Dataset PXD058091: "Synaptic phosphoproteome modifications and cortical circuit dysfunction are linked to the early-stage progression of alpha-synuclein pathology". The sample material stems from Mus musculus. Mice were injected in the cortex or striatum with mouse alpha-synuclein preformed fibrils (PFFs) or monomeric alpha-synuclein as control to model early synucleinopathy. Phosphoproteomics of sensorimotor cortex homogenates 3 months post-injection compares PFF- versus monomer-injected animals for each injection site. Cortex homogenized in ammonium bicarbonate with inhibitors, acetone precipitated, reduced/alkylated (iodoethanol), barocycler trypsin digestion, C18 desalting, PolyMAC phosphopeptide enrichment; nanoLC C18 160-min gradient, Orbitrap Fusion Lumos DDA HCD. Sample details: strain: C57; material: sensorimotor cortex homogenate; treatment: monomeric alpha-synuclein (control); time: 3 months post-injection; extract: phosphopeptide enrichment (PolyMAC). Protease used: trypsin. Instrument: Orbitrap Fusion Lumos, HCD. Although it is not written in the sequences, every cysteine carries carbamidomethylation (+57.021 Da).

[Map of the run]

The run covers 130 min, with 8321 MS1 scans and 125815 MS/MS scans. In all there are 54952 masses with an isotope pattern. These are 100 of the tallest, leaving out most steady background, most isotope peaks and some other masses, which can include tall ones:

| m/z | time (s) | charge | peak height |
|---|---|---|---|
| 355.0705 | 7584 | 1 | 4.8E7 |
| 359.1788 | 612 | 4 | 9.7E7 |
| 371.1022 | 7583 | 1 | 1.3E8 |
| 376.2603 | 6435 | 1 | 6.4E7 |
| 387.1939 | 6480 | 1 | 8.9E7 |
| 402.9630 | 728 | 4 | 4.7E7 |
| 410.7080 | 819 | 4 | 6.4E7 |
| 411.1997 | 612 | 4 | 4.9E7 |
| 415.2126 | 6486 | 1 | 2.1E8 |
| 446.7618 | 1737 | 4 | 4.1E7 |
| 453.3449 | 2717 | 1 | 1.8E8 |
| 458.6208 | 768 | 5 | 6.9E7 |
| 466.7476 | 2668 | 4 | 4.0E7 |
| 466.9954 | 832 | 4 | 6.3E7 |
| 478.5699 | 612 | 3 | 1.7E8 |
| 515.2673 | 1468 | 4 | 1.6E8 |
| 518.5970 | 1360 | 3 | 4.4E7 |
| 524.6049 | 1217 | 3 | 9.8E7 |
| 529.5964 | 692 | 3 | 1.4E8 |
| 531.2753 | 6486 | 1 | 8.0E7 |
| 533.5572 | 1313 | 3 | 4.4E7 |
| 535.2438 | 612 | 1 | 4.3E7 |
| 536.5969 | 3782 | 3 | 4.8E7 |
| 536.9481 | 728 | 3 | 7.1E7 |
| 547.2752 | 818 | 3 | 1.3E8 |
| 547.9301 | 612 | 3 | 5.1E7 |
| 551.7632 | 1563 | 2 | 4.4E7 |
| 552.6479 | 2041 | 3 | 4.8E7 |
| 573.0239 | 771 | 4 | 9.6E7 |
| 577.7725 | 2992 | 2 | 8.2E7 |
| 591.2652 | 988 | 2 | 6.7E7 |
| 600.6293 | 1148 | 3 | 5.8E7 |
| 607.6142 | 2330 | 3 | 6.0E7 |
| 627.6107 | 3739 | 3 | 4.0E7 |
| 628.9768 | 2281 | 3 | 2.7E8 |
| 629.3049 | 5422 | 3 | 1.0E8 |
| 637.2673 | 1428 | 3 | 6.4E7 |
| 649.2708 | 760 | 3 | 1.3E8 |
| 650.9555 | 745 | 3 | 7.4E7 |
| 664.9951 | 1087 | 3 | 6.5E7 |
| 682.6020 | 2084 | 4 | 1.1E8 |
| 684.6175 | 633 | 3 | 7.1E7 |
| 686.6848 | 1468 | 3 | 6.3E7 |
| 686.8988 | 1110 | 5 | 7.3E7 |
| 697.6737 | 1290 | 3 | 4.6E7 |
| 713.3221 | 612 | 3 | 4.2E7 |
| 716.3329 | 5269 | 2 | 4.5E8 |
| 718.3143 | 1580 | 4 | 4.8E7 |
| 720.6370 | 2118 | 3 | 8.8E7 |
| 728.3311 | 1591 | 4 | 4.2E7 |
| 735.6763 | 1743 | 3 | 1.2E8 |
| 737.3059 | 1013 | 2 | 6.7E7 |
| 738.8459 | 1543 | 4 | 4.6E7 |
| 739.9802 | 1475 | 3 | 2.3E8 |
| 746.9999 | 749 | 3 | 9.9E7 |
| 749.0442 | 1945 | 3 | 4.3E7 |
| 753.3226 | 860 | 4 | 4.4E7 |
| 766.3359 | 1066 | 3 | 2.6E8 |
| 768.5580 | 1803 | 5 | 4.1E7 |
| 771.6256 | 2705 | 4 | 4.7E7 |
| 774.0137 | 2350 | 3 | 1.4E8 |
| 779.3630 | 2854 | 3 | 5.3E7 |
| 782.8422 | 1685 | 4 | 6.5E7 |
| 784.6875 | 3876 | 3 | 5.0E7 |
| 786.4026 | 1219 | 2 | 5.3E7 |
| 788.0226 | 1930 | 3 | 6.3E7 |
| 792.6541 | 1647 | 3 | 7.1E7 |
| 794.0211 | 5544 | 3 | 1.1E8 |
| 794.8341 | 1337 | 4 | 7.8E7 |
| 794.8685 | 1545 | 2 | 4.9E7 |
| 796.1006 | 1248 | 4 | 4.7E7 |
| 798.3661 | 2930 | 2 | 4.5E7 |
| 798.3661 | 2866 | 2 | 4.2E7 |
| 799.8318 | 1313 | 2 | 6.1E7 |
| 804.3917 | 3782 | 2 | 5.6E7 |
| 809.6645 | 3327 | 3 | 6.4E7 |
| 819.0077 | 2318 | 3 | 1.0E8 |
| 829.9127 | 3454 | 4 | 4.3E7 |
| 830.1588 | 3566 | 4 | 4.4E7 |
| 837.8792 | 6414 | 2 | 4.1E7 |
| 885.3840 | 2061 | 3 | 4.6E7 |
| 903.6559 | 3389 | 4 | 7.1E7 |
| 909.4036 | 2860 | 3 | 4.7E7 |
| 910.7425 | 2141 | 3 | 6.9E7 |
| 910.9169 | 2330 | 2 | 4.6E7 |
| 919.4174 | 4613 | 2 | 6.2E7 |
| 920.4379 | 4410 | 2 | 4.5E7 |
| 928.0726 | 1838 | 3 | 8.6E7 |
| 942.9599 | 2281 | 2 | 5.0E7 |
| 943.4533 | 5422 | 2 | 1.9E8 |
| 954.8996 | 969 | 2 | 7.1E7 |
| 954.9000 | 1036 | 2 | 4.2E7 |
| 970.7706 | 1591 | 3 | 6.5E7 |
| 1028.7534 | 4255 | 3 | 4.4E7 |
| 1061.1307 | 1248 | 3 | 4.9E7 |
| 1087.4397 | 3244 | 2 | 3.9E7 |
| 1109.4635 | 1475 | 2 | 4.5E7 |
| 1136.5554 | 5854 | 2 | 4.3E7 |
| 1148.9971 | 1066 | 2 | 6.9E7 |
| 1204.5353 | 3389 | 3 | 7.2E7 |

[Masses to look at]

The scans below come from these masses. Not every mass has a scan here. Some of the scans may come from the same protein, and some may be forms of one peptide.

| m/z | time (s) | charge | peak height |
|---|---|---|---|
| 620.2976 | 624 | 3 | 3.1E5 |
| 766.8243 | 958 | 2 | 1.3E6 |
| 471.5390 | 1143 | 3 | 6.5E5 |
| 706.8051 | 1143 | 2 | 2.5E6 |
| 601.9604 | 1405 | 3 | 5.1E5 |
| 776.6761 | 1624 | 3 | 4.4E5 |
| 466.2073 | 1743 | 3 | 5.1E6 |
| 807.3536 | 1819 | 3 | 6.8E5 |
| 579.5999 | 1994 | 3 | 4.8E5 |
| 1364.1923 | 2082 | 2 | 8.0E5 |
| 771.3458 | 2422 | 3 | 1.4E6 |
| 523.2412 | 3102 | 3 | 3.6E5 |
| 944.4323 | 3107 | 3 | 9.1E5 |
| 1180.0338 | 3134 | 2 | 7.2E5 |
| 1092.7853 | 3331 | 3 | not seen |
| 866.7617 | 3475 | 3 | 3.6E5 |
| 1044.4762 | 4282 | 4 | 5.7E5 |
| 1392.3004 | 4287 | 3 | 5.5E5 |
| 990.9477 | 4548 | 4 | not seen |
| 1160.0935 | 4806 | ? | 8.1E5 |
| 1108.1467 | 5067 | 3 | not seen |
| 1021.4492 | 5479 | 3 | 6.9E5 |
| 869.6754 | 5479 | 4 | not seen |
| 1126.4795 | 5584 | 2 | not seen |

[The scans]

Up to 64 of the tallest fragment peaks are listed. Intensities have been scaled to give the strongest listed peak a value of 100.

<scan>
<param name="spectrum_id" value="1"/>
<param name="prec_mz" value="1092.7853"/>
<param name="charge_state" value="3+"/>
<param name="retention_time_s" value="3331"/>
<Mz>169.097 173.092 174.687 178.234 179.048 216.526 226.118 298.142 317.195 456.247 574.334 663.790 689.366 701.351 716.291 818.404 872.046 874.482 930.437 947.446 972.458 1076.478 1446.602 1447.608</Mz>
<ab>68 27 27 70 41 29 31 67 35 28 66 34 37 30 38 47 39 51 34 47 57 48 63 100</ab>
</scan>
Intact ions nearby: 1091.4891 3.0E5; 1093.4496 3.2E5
Rank 1: GATPAEDDEDKDIDLFGS[Phospho]DEEEEDKEAAR, likely, 80%; else GAT[Phospho]PAEDDEDKDIDLFGSDEEEEDKEAAR, unlikely, 10%
The fragments leave the site open.
Protein: Elongation factor 1-delta (Eef1d, Q91VK2)
Fragment matches for the leading candidate: 298.142 -> int PAE, 317.195 -> y3, 574.334 -> y5, 689.366 -> y6, 818.404 -> y7, 947.446 -> y8, 1446.602 -> y13-H3PO4, 1447.608 -> y13-H3PO4 M+1

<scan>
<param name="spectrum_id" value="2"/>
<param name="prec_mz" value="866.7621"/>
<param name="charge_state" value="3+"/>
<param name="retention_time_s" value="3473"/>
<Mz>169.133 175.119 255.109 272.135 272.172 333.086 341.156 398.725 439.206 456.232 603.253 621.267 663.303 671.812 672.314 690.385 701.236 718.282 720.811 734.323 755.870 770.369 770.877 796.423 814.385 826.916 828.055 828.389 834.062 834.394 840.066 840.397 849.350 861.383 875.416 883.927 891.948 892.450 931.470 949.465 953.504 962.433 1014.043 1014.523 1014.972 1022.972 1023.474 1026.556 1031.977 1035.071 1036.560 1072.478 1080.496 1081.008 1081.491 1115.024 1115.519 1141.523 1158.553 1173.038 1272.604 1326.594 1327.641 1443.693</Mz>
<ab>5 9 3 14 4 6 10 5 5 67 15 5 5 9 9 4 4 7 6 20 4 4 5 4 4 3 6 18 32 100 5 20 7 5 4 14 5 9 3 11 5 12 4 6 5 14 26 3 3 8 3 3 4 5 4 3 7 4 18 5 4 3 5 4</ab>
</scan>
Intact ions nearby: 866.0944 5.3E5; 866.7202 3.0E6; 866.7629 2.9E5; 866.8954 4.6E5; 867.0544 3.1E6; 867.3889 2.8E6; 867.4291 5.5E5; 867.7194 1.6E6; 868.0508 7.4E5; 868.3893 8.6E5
Rank 1: DGCVPVFQVRPTAPPT[Phospho]PSSRPPR, likely, 70%; else DGCVPVFQVRPT[Phospho]APPTPSSRPPR, unlikely, 10%
The fragments leave the site open.
Protein: XK-related protein 4 (Xkr4, Q5GH67), if the peptide is right
Fragment matches for the leading candidate: 175.119 -> y1, 272.172 -> y2, 333.086 -> b3, 398.725 -> y7++, 1035.071 -> y19-H3PO4++, 1115.519 -> b20++, 1158.553 -> b10

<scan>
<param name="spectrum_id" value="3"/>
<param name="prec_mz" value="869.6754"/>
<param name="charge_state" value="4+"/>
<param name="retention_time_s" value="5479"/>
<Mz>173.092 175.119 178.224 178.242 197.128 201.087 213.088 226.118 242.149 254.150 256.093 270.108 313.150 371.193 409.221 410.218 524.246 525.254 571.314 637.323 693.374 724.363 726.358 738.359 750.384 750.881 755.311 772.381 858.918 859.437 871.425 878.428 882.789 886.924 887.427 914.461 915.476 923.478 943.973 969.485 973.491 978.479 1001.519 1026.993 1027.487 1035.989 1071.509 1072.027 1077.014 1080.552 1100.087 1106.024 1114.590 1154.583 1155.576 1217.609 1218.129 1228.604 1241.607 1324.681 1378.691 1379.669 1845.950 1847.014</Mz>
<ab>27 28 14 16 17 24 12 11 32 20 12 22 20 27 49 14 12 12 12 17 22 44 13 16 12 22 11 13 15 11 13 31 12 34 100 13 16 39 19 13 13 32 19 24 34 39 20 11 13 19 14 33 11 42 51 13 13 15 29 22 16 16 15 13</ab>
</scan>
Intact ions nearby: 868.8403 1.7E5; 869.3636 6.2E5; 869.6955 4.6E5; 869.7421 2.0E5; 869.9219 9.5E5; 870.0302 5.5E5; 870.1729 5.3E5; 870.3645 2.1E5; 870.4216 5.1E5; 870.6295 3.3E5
Rank 1: LQELCAPDSS[Phospho]PPGVVPVLSAHSPSVGSEYFIR, likely, 75%; else LQELCAPDS[Phospho]SPPGVVPVLSAHSPSVGSEYFIR, unlikely, 15%
The fragments leave the site open.
Protein: Serine/threonine-protein kinase LMTK1 (Aatk, Q80YE4)
Fragment matches for the leading candidate: 175.119 -> y1, 242.149 -> b2, 371.193 -> b3, 871.425 -> y7, 923.478 -> y17++, 1154.583 -> y10, 1155.576 -> y10 M+1, 1241.607 -> y11, 1845.950 -> y17

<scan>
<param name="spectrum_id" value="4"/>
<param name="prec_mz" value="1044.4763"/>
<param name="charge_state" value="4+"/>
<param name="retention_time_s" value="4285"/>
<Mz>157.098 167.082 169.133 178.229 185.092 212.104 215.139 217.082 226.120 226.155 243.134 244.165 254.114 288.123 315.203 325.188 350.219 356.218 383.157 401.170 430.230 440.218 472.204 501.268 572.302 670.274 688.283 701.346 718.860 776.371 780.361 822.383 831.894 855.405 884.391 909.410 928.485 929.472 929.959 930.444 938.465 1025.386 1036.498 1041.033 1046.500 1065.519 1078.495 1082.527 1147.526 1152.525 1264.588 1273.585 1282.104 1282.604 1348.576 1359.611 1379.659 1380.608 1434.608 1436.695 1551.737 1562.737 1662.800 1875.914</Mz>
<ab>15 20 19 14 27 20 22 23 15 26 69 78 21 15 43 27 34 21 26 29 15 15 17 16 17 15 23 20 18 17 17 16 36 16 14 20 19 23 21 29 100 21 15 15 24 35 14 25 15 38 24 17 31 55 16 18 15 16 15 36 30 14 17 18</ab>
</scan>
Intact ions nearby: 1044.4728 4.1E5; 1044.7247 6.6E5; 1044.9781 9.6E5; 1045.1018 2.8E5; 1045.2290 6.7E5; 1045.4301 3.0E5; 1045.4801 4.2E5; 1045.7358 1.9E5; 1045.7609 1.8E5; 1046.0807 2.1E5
Rank 1: IELPNS[Phospho]TSTEVEMTPSSEASEPVQN[Deamidated]GNLSHNIEAADAPK, probable, 90%
Protein: Sodium/potassium/calcium exchanger 2 (Slc24a2, Q8BUN9)
Fragment matches: 157.098 -> int PS-CO, 167.082 -> int PS-H2O, 185.092 -> int PS, 212.104 -> int PN, 215.139 -> a2, 217.082 -> int SE, 226.155 -> y2-H2O, 243.134 -> b2, 244.165 -> y2, 315.203 -> y3, 325.188 -> int LPN, 356.218 -> b3, 401.170 -> int PSSE, 430.230 -> y4, 472.204 -> int PSSEA, 501.268 -> y5, 572.302 -> y6, 701.346 -> y7, 718.860 -> y14++, 776.371 -> y15++, 831.894 -> y16-NH3++, 928.485 -> y9, 929.472 -> y18-H2O++, 929.959 -> y18-NH3++, 938.465 -> y18++, 1046.500 -> y20++, 1065.519 -> y10, 1273.585 -> y25-NH3++, 1282.104 -> y25++, 1282.604 -> b12-H3PO4, 1380.608 -> b12, 1436.695 -> y14, 1551.737 -> y15, 1875.914 -> y18

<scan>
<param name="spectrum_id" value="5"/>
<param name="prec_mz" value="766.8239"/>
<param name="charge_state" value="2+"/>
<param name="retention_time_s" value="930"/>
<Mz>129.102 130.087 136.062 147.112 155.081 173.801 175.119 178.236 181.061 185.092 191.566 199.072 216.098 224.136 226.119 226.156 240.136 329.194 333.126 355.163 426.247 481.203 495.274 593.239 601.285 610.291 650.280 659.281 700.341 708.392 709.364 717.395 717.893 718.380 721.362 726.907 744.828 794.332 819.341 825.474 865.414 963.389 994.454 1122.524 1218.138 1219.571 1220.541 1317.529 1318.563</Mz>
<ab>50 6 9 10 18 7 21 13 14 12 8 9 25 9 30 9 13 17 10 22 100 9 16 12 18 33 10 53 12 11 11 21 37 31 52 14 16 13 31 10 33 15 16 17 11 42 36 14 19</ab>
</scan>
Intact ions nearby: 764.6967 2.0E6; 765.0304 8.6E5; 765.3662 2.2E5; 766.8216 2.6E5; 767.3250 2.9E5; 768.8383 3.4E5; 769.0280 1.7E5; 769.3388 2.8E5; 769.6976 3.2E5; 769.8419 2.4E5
Rank 1: SQPGAEGSPES[Phospho]PPGR, confident, 99%
Protein: Muscarinic acetylcholine receptor M1 (Chrm1, P12657)
Fragment matches: 155.081 -> int PG, 175.119 -> y1, 185.092 -> int SP, 199.072 -> b2-NH3, 216.098 -> b2, 226.119 -> int QP, 329.194 -> y3, 355.163 -> int PGAE, 426.247 -> y4, 495.274 -> y5-H3PO4, 593.239 -> y5, 610.291 -> y13-H3PO4++, 650.280 -> y13-H2O++, 659.281 -> y13++, 721.362 -> y7-H3PO4, 794.332 -> b9-NH3, 819.341 -> y7, 865.414 -> y9-H3PO4, 963.389 -> y9, 994.454 -> y10-H3PO4, 1122.524 -> y12-H3PO4, 1219.571 -> y13-H3PO4, 1317.529 -> y13

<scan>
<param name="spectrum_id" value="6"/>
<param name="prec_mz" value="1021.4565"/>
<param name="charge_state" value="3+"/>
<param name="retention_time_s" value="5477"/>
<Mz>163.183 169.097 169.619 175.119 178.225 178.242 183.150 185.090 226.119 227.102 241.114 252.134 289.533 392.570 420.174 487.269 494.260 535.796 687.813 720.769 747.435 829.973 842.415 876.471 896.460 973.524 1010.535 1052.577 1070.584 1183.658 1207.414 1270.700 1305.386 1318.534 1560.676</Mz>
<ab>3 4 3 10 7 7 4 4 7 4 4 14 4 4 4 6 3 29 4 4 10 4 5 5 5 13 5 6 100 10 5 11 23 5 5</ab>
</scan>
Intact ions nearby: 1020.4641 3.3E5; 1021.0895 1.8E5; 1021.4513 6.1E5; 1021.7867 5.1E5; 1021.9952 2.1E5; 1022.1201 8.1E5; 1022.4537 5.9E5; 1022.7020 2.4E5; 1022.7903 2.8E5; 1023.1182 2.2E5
Rank 1: FGQS[Phospho]PSCACDDPATAFSLPPEVATSTLR, likely, 75%; else FGQSPS[Phospho]CACDDPATAFSLPPEVATSTLR, unlikely, 10%
The fragments leave the site open.
Protein: XK-related protein 4 (Xkr4, Q5GH67)
Fragment matches for the leading candidate: 169.097 -> int PA, 175.119 -> y1, 185.090 -> int PS, 227.102 -> int PE, 487.269 -> y9++, 494.260 -> int PPEVA, 535.796 -> y10++, 747.435 -> y7, 876.471 -> y8, 973.524 -> y9, 1052.577 -> y10-H2O, 1070.584 -> y10, 1183.658 -> y11, 1207.414 -> b11-H3PO4, 1270.700 -> y12, 1305.386 -> b11

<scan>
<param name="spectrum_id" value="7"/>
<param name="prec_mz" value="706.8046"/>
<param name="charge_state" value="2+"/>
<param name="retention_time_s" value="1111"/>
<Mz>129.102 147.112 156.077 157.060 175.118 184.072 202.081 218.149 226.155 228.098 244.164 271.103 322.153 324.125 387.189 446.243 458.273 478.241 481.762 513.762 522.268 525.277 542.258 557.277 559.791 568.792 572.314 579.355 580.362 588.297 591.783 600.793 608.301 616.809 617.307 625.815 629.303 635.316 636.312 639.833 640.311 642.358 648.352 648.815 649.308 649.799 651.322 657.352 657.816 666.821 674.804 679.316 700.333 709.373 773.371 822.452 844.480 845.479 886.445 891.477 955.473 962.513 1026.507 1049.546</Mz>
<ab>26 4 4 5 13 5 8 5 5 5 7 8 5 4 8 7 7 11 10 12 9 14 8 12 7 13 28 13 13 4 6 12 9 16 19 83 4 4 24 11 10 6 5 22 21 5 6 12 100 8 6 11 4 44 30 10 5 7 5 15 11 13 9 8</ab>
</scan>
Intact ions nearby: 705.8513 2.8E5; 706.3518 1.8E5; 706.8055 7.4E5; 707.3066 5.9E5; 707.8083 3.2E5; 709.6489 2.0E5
Rank 1: GGSSAS[Phospho]LHNSLM[Oxidation]R, confident, 99%
Protein: Sodium/potassium/calcium exchanger 2 (Slc24a2, Q8BUN9)
Fragment matches: 175.118 -> y1, 184.072 -> b3-H2O, 202.081 -> b3, 271.103 -> b4-H2O, 322.153 -> y2, 387.189 -> y6++, 458.273 -> y4-CH4SO, 478.241 -> y8-H3PO4++, 513.762 -> y9-H3PO4++, 522.268 -> y4, 542.258 -> b7-H3PO4, 557.277 -> y10-H3PO4++, 572.314 -> y5-CH4SO, 600.793 -> y11-H3PO4++, 629.303 -> y12-H3PO4++, 636.312 -> y5, 657.816 -> p-H3PO4++, 674.804 -> p-CH4SO++, 679.316 -> b8-H3PO4, 709.373 -> y6-CH4SO, 773.371 -> y6, 822.452 -> y7-CH4SO, 955.473 -> y8-H3PO4, 1026.507 -> y9-H3PO4

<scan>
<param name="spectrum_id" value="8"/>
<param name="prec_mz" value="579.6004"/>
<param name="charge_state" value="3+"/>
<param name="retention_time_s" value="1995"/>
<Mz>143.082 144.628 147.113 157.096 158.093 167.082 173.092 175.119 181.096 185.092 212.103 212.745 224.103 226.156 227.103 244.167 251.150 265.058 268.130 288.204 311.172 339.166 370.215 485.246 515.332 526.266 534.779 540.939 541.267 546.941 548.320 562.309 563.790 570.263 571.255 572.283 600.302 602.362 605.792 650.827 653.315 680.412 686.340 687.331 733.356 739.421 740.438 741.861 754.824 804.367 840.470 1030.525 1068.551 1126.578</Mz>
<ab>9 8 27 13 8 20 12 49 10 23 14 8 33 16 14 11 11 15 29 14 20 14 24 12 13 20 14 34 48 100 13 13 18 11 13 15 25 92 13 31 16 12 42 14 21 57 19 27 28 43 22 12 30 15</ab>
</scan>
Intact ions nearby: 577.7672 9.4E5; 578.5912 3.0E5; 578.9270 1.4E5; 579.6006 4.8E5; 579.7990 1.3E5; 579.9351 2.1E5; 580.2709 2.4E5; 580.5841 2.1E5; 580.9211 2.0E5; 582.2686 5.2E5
Rank 1: S[Phospho]PTATMNNTHSNILR, probable, 95%
Protein: Glutamate receptor ionotropic, NMDA 2B (Grin2b, Q01097)
Fragment matches: 158.093 -> y1-NH3, 167.082 -> b2-H3PO4, 173.092 -> int TA, 175.119 -> y1, 265.058 -> b2, 268.130 -> b3-H3PO4, 288.204 -> y2, 339.166 -> b4-H3PO4, 370.215 -> y6++, 515.332 -> y4, 526.266 -> y9-NH3++, 534.779 -> y9++, 546.941 -> p-H3PO4+++, 571.255 -> b6-H3PO4, 600.302 -> y10++, 602.362 -> y5, 650.827 -> y11++, 686.340 -> y12++, 739.421 -> y6, 840.470 -> y7, 1068.551 -> y9

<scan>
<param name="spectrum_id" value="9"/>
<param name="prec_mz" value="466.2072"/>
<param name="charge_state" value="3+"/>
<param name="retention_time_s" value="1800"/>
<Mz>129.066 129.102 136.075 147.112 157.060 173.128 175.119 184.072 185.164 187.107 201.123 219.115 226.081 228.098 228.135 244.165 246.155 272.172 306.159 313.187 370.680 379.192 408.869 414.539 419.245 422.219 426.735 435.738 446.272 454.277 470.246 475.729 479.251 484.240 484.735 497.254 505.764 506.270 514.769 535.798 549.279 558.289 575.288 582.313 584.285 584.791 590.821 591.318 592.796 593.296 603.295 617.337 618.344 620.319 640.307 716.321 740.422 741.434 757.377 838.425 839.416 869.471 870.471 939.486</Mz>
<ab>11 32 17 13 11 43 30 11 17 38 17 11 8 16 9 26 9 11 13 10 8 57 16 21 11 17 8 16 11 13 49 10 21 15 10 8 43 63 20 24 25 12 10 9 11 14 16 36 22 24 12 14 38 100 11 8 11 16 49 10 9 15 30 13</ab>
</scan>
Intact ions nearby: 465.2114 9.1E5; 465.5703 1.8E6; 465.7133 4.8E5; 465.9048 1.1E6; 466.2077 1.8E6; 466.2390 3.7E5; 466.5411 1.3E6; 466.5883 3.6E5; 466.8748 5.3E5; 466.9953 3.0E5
Compared with scan 7, the neutral mass is about 15.99 Da lighter. The peaks in common include scan 7's y1. Shifted by that mass, divided by the ion's charge: that scan's y2 to 306.159, y4 to 506.270, y5 to 620.319, y6 to 757.377, y6++ to 379.192.
Rank 1: GGSSAS[Phospho]LHNSLMR, possible, 50%; else GGSS[Phospho]ASLHNSLMR, unlikely, 30%; else GGS[Phospho]SASLHNSLMR, unlikely, 20%
The fragments leave the site open.
Protein: Sodium/potassium/calcium exchanger 2 (Slc24a2, Q8BUN9)
Fragment matches for the leading candidate: 173.128 -> int SL-CO, 175.119 -> y1, 184.072 -> b3-H2O, 201.123 -> int SL, 306.159 -> y2, 370.680 -> y6-NH3++, 379.192 -> y6++, 419.245 -> y3, 426.735 -> y7-H2O++, 435.738 -> y7++, 470.246 -> y8-H3PO4++, 505.764 -> y9-H3PO4++, 506.270 -> y4, 549.279 -> y10-H3PO4++, 592.796 -> y11-H3PO4++, 593.296 -> y11-H3PO4++ M+1, 603.295 -> y5-NH3, 620.319 -> y5, 757.377 -> y6, 870.471 -> y7, 939.486 -> y8-H3PO4

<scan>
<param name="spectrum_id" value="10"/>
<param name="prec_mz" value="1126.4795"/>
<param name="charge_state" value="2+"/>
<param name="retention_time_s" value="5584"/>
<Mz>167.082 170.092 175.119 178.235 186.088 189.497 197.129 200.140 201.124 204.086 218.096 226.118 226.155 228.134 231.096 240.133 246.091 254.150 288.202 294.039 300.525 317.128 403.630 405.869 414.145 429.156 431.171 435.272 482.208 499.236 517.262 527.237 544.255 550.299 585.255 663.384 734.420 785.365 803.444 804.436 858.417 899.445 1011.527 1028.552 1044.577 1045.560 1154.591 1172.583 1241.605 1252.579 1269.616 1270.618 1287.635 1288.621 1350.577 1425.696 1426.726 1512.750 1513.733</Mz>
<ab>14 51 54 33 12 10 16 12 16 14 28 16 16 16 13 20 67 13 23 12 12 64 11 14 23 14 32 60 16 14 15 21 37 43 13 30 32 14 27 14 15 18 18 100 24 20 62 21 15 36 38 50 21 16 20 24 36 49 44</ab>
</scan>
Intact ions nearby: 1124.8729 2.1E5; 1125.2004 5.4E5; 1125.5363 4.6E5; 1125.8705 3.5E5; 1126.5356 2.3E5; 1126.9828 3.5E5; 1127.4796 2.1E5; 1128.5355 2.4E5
Rank 1: NMANLS[Phospho]GVN[Deamidated]GSPQS[Phospho]ALDFIR, likely, 70%; else NMANLSGVNGS[Phospho]PQS[Phospho]ALDFIR as its M+1 isotope, unlikely, 20%
Protein: Glutamate receptor ionotropic, NMDA 2B (Grin2b, Q01097)
Fragment matches for the leading candidate: 175.119 -> y1, 186.088 -> int AN, 200.140 -> int NL-CO, 218.096 -> a2, 226.118 -> int PQ, 228.134 -> int NL, 246.091 -> b2, 288.202 -> y2, 317.128 -> b3, 414.145 -> b4-NH3, 431.171 -> b4, 435.272 -> y3, 544.255 -> b5, 550.299 -> y4, 663.384 -> y5, 734.420 -> y6, 803.444 -> y7-H3PO4, 1028.552 -> y9-H3PO4, 1252.579 -> y11-H2O, 1287.635 -> y12-H3PO4

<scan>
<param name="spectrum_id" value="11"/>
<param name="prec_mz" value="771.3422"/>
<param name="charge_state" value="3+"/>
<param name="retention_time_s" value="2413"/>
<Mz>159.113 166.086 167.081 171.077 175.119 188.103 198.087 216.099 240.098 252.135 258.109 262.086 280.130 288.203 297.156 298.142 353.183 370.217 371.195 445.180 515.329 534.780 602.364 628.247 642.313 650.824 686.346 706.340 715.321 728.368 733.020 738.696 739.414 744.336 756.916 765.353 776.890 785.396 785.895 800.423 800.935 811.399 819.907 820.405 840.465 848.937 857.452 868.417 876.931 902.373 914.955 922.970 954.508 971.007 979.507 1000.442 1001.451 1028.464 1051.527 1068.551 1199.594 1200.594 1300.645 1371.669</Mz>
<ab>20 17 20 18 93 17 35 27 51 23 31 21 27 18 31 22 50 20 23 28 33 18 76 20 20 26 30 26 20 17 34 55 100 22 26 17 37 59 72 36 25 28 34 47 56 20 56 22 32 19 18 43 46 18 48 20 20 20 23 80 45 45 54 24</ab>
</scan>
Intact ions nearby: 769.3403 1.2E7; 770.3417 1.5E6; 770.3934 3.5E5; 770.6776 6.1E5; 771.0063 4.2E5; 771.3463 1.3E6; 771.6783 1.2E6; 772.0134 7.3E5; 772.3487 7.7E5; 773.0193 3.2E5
Compared with scan 8, this peptide measures about 575.23 Da heavier. Shared peaks include scan 8's y5, y6, y6++, y7, y9, y9++, y11++ and y12++.
Rank 1: QSVM[Oxidation]NS[Phospho]PTATMNNTHSNILR, confident, 99%
Protein: Glutamate receptor ionotropic, NMDA 2B (Grin2b, Q01097)
Fragment matches: 175.119 -> y1, 188.103 -> a2, 198.087 -> b2-H2O, 216.099 -> b2, 262.086 -> int M[Oxidation]N, 288.203 -> y2, 297.156 -> b3-H2O, 298.142 -> b3-NH3, 370.217 -> y6++, 371.195 -> int PTAT, 445.180 -> b4-NH3, 515.329 -> y4, 534.780 -> y9++, 602.364 -> y5, 642.313 -> y11-NH3++, 650.824 -> y11++, 686.346 -> y12++, 738.696 -> p-H3PO4+++, 739.414 -> y6, 765.353 -> p-H2O+++, 776.890 -> y14-NH3++, 785.396 -> y14++, 785.895 -> y14++ M+1, 819.907 -> y15-H3PO4++, 820.405 -> y15-H3PO4++ M+1, 840.465 -> y7, 876.931 -> y16-H3PO4++, 954.508 -> y8, 1051.527 -> y9-NH3, 1068.551 -> y9, 1199.594 -> y10, 1200.594 -> y10 M+1, 1300.645 -> y11, 1371.669 -> y12

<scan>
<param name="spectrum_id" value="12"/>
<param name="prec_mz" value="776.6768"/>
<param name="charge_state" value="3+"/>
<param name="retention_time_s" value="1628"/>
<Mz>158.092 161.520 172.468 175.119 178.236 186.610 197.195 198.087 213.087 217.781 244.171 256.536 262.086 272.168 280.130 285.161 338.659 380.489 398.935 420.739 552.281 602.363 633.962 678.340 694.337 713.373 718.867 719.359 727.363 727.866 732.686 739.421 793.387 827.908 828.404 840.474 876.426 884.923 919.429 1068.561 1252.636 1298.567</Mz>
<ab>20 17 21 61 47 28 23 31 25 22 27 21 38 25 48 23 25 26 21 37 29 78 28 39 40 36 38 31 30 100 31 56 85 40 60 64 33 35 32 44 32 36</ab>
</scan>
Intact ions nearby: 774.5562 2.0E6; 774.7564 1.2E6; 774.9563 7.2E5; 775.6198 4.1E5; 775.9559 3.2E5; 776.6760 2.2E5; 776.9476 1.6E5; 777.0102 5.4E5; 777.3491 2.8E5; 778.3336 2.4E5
Relative to scan 11, this peptide measures about 16.00 Da heavier. The peaks in common include that scan's y1, y5, y6, y7 and y9. Shifted by that mass, divided by the ion's charge: that scan's y12++ to 694.337, y14++ to 793.387.
Rank 1: QSVM[Oxidation]NS[Phospho]PTATM[Oxidation]NNTHSNILR, probable, 90%
Protein: Glutamate receptor ionotropic, NMDA 2B (Grin2b, Q01097)
Fragment matches: 158.092 -> y1-NH3, 175.119 -> y1, 198.087 -> b2-H2O, 420.739 -> y7++, 602.363 -> y5, 694.337 -> y12++, 739.421 -> y6, 793.387 -> y14++, 827.908 -> y15-H3PO4++, 828.404 -> y15-H3PO4++ M+1, 840.474 -> y7, 884.923 -> y16-H3PO4++, 1068.561 -> y9, 1252.636 -> y11-CH4SO

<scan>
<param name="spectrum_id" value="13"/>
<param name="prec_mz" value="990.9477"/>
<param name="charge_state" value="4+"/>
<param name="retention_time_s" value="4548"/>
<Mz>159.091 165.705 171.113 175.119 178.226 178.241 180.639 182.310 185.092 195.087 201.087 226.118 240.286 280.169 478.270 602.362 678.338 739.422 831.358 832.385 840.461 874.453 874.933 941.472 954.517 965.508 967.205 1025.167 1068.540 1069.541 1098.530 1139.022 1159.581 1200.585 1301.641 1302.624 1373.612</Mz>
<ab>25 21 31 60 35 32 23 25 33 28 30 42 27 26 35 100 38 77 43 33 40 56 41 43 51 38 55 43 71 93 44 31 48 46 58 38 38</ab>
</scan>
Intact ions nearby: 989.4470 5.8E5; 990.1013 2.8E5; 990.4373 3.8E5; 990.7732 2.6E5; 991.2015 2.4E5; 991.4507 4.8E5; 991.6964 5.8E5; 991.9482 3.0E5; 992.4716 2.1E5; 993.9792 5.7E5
Rank 1: GIYS[Phospho]CIHGVAIEERQSVMNS[Phospho]PTATMNNTHSNILR, unlikely, 35%; else GIYSCIHGVAIEERQS[Phospho]VMNS[Phospho]PTATMNNTHSNILR, unlikely, 5%; else GIYS[Phospho]CIHGVAIEERQSVMNSPT[Phospho]ATMNNTHSNILR, unlikely, 5%
The fragments leave the site open.
Protein: Glutamate receptor ionotropic, NMDA 2B (Grin2b, Q01097), if the peptide is right
Fragment matches for the leading candidate: 171.113 -> b2, 175.119 -> y1, 602.362 -> y5, 739.422 -> y6, 840.461 -> y7, 941.472 -> b17-H3PO4++, 954.517 -> y8, 1068.540 -> y9, 1069.541 -> y9 M+1

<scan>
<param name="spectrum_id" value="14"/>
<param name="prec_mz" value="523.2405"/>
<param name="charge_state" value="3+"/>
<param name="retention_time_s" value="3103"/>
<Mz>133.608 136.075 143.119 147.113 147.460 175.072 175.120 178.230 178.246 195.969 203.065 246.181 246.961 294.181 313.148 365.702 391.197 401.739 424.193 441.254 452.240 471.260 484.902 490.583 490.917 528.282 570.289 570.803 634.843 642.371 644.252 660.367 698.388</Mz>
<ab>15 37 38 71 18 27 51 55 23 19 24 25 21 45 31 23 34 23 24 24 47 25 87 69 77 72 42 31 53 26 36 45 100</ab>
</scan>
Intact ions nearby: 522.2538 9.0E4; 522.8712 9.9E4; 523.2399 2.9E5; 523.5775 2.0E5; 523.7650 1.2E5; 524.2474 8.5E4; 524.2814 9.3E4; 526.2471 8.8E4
Rank 1: DSKS[Phospho]EDKGLSFFK, probable, 95%
Protein: ubiquitinyl hydrolase 1 (Usp31, E9Q6Y8)
Fragment matches: 147.113 -> y1, 175.072 -> a2, 203.065 -> b2, 294.181 -> y2, 313.148 -> b3-H2O, 441.254 -> y3, 471.260 -> y8++, 490.583 -> p-H3PO4+++, 490.917 -> p-H3PO4+++ M+1, 528.282 -> y4, 570.289 -> y10-H3PO4++, 644.252 -> b6-H3PO4, 698.388 -> y6

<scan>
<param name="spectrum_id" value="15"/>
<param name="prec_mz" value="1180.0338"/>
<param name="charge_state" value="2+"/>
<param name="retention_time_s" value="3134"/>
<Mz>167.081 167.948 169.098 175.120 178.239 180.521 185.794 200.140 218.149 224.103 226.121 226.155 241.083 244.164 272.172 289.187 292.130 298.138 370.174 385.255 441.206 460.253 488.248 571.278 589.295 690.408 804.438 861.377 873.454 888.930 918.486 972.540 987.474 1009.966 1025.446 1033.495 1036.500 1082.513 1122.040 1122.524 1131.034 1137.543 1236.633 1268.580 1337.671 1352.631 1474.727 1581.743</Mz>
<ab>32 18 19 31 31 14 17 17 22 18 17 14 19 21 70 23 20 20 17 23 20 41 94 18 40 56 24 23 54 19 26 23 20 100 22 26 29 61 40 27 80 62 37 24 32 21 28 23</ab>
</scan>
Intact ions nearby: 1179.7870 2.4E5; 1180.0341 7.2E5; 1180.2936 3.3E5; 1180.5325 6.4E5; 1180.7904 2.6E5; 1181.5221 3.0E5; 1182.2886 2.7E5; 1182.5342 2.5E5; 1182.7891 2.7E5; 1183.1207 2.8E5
Rank 1: S[Phospho]DVSDISTHTVTYGNIEGNAAK, likely, 65%; else SDVS[Phospho]DISTHTVTYGNIEGNAAK, unlikely, 15%; else SDVSDIS[Phospho]THTVTYGNIEGNAAK, unlikely, 5%
The fragments leave the site open.
Protein: Glutamate receptor ionotropic, NMDA 2B (Grin2b, Q01097)
Fragment matches for the leading candidate: 200.140 -> y2-H2O, 218.149 -> y2, 289.187 -> y3, 460.253 -> y5, 571.278 -> y6-H2O, 589.295 -> y6, 873.454 -> y9, 1025.446 -> b10-H3PO4, 1036.500 -> y10, 1131.034 -> p-H3PO4++, 1137.543 -> y11, 1236.633 -> y12, 1337.671 -> y13, 1474.727 -> y14

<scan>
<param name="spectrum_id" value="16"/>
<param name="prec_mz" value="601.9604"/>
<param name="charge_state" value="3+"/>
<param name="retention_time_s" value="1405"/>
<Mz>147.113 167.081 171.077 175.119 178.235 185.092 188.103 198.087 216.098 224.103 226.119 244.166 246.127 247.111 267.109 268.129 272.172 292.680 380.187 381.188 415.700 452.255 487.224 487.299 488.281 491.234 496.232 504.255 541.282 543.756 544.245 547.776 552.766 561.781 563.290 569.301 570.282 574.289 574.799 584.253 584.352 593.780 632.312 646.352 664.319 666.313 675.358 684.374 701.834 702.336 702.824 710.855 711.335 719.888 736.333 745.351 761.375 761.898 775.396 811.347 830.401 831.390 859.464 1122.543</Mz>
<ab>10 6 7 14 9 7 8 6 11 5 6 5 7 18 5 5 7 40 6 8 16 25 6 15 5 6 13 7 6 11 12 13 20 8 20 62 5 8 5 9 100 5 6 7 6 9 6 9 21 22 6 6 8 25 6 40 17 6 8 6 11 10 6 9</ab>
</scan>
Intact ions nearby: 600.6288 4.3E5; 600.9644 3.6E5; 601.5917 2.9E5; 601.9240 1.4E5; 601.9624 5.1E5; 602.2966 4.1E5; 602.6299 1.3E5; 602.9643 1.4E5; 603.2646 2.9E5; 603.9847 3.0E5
Rank 1: S[Phospho]PTAGDKDGPTLPSKPR, probable, 85%; else SPT[Phospho]AGDKDGPTLPSKPR, unlikely, 15%
The fragments leave the site open.
Protein: Sodium/potassium/calcium exchanger 2 (Slc24a2, Q8BUN9)
Fragment matches for the leading candidate: 167.081 -> b2-H3PO4, 175.119 -> y1, 268.129 -> b3-H3PO4, 272.172 -> y2, 292.680 -> y5++, 487.299 -> y4, 561.781 -> b12-H3PO4++, 569.301 -> p-H3PO4+++, 584.352 -> y5, 675.358 -> y13-H2O++, 684.374 -> y13++, 719.888 -> y14++, 761.898 -> y15-NH3++, 1122.543 -> b12-H3PO4

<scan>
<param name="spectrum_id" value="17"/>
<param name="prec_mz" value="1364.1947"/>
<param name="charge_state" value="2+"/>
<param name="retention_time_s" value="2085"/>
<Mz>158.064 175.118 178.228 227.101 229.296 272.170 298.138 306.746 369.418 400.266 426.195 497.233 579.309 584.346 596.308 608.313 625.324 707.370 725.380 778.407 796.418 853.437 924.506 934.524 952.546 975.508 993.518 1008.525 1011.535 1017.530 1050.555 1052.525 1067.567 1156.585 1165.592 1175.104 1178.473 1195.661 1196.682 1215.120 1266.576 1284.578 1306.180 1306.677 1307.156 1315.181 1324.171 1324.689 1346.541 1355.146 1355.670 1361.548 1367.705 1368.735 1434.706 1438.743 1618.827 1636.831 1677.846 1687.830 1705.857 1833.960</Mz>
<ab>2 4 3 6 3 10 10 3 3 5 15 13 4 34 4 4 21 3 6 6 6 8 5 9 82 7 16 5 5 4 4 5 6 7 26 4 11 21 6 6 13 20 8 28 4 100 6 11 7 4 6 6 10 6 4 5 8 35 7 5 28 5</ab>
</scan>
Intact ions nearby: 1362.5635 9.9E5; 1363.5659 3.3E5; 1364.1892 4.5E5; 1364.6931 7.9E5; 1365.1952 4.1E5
Against scan 16, this peptide measures about 923.52 Da heavier. The peaks in common include that scan's y1, y2 and y5.
Rank 1: VTVPEAQAKS[Phospho]PTAGDKDGPTLPSKPR, likely, 75%; else VTVPEAQAKSPT[Phospho]AGDKDGPTLPSKPR, unlikely, 20%
The fragments leave the site open.
Protein: Sodium/potassium/calcium exchanger 2 (Slc24a2, Q8BUN9)
Fragment matches for the leading candidate: 175.118 -> y1, 227.101 -> int PE, 272.170 -> y2, 298.138 -> int PEA, 400.266 -> y3, 426.195 -> int PEAQ, 497.233 -> int PEAQA, 579.309 -> b6-H2O, 584.346 -> y5, 625.324 -> int PEAQAK, 707.370 -> b7-H2O, 725.380 -> b7, 778.407 -> b8-H2O, 796.418 -> b8, 853.437 -> y17-H3PO4++, 924.506 -> b9, 934.524 -> y9-H2O, 952.546 -> y9, 993.518 -> b10-H3PO4, 1050.555 -> y10-NH3, 1067.567 -> y10, 1165.592 -> y23-H3PO4++, 1195.661 -> y11, 1215.120 -> y24-H3PO4++, 1315.181 -> p-H3PO4++, 1355.146 -> p-H2O++, 1355.670 -> p-NH3++, 1367.705 -> y13, 1434.706 -> b15-H3PO4, 1438.743 -> y14, 1618.827 -> y16-H2O, 1636.831 -> y16, 1677.846 -> b17-H3PO4, 1705.857 -> y17-H3PO4, 1833.960 -> y18-H3PO4

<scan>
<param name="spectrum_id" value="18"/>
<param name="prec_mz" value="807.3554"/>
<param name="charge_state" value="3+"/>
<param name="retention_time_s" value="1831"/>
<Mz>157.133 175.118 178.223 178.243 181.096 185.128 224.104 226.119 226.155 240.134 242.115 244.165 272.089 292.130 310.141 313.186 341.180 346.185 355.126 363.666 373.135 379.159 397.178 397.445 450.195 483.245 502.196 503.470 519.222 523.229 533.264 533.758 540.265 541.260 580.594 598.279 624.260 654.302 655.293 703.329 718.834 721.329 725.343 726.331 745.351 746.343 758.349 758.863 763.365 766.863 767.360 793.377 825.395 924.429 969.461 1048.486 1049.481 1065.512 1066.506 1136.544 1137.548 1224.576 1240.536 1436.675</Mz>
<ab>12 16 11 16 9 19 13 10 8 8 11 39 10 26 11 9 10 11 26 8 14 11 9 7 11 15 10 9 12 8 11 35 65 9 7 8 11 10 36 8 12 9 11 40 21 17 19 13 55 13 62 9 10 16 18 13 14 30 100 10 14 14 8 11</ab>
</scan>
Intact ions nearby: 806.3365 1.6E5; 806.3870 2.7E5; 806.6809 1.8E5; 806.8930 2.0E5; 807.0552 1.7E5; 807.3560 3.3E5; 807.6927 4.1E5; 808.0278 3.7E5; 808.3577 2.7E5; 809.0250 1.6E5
Rank 1: IAYQSSAS[Phospho]PPDSAPGSVANGHGGGR, possible, 45%; else IAYQS[Phospho]SASPPDSAPGSVANGHGGGR, unlikely, 25%; else IAYQSS[Phospho]ASPPDSAPGSVANGHGGGR, unlikely, 20%
The fragments leave the site open.
Protein: Ubiquitin-associated protein 2 (Ubap2, Q91VX2)
Fragment matches for the leading candidate: 157.133 -> a2, 175.118 -> y1, 185.128 -> b2, 224.104 -> int PGS-H2O, 226.119 -> int APG, 242.115 -> int PGS, 310.141 -> int PPD, 341.180 -> int PGSV, 346.185 -> y4, 379.159 -> int YQS, 450.195 -> int AYQS, 483.245 -> y5, 523.229 -> y6-NH3, 533.264 -> y12++, 540.265 -> y6, 654.302 -> y7, 703.329 -> b7-H2O, 725.343 -> y8, 758.349 -> y17-NH3++, 766.863 -> y17++, 1048.486 -> y12-NH3, 1049.481 -> y12-NH3 M+1, 1065.512 -> y12, 1136.544 -> y13

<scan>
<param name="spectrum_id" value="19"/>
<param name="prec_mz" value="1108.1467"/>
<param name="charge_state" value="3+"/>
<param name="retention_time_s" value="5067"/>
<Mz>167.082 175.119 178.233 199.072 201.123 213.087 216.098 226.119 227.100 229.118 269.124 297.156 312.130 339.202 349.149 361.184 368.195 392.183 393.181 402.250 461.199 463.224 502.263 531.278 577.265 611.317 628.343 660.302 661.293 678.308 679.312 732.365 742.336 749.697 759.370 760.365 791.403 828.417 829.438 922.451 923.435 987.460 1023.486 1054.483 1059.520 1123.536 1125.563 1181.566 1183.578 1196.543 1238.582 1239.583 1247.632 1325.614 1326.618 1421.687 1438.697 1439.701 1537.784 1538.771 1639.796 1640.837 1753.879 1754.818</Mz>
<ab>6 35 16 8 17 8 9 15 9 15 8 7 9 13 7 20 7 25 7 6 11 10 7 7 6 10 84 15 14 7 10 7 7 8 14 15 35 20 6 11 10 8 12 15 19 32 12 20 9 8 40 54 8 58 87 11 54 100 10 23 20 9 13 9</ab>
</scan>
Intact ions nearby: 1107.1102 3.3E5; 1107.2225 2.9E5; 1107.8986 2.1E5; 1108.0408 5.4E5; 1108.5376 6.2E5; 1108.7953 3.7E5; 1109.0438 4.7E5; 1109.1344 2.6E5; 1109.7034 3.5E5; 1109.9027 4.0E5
Rank 1: CDIDIRKDLY[Phospho]ANNVM[Oxidation]S[Phospho]GGTTMYPGIADR, probable, 90%
Protein: Actin, alpha skeletal muscle (Acta1, P68134)
Fragment matches: 175.119 -> y1, 216.098 -> int GGT, 339.202 -> int PGIA, 361.184 -> y3, 531.278 -> y5, 611.317 -> y6-NH3, 628.343 -> y6, 791.403 -> y7, 922.451 -> y8, 1023.486 -> y9, 1181.566 -> y11, 1238.582 -> y12, 1239.583 -> y12 M+1

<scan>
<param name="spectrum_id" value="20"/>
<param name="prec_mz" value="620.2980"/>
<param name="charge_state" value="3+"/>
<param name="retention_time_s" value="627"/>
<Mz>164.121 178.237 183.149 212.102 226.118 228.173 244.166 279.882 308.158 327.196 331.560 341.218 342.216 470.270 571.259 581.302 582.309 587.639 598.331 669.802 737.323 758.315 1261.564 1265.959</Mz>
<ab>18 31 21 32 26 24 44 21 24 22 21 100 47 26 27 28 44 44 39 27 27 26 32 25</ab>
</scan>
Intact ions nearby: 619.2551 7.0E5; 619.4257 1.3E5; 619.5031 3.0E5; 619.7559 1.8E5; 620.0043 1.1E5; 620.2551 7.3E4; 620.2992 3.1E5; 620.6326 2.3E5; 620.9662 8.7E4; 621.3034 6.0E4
Rank 1: KVNQQPNANDKNS[Phospho]PPK, probable, 90%
Protein: Ubiquitin carboxyl-terminal hydrolase 14 (Usp14, Q9JMA1)
Fragment matches: 212.102 -> int PN, 226.118 -> int QP, 228.173 -> b2, 244.166 -> y2, 341.218 -> y3, 342.216 -> b3, 470.270 -> b4, 581.302 -> b5-NH3, 587.639 -> p-H3PO4+++, 598.331 -> b5, 1261.564 -> y11

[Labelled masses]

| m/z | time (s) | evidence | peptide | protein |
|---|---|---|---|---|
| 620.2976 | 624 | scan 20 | KVNQQPNANDKNS[Phospho]PPK | Usp14 |
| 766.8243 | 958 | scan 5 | SQPGAEGSPES[Phospho]PPGR | Chrm1 |
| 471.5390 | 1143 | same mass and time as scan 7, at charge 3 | GGSSAS[Phospho]LHNSLM[Oxidation]R | Slc24a2 |
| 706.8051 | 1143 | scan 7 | GGSSAS[Phospho]LHNSLM[Oxidation]R | Slc24a2 |
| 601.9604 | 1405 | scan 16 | S[Phospho]PTAGDKDGPTLPSKPR (site uncertain) | Slc24a2 |
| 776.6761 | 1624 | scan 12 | QSVM[Oxidation]NS[Phospho]PTATM[Oxidation]NNTHSNILR | Grin2b |
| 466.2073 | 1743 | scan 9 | GGSSAS[Phospho]LHNSLMR (site uncertain) | Slc24a2 |
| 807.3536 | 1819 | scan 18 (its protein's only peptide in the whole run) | IAYQSSAS[Phospho]PPDSAPGSVANGHGGGR (site uncertain) | Ubap2 (rests on one peptide) |
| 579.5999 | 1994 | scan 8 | S[Phospho]PTATMNNTHSNILR | Grin2b |
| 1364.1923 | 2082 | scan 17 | VTVPEAQAKS[Phospho]PTAGDKDGPTLPSKPR (site uncertain) | Slc24a2 |
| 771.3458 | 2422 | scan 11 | QSVM[Oxidation]NS[Phospho]PTATMNNTHSNILR | Grin2b |
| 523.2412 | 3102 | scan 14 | DSKS[Phospho]EDKGLSFFK | Usp31 |
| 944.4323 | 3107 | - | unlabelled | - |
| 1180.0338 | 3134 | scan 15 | S[Phospho]DVSDISTHTVTYGNIEGNAAK (site uncertain) | Grin2b |
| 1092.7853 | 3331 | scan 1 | GATPAEDDEDKDIDLFGS[Phospho]DEEEEDKEAAR (site uncertain) | Eef1d |
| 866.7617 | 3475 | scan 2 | DGCVPVFQVRPTAPPT[Phospho]PSSRPPR (uncertain) | Xkr4, if the peptide is right |
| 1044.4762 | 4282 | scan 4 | IELPNS[Phospho]TSTEVEMTPSSEASEPVQN[Deamidated]GNLSHNIEAADAPK | Slc24a2 |
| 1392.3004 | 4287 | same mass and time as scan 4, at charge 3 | IELPNS[Phospho]TSTEVEMTPSSEASEPVQN[Deamidated]GNLSHNIEAADAPK | Slc24a2 |
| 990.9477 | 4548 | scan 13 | GIYS[Phospho]CIHGVAIEERQSVMNS[Phospho]PTATMNNTHSNILR (only a guess) | Grin2b, if the peptide is right |
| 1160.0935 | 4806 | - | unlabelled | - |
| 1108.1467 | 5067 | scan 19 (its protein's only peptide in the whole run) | CDIDIRKDLY[Phospho]ANNVM[Oxidation]S[Phospho]GGTTMYPGIADR | Acta1 (rests on one peptide) |
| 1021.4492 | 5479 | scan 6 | FGQS[Phospho]PSCACDDPATAFSLPPEVATSTLR (site uncertain) | Xkr4 |
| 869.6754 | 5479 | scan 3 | LQELCAPDSS[Phospho]PPGVVPVLSAHSPSVGSEYFIR (site uncertain) | Aatk |
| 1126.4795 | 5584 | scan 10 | NMANLS[Phospho]GVN[Deamidated]GSPQS[Phospho]ALDFIR (modification uncertain) | Grin2b |

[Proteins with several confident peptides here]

- Scans 4, 7, 9, 16 and 17: 4 peptides of Sodium/potassium/calcium exchanger 2 (Slc24a2, Q8BUN9). These scans cover residues 303-328, 332-344 and 413-451 of its 666 residues.
- Scans 8, 10, 11, 12 and 15: 4 peptides of Glutamate receptor ionotropic, NMDA 2B (Grin2b, Q01097). These scans cover residues 881-900, 907-926 and 1058-1079 of its 1482 residues. Scan 13 may belong here too.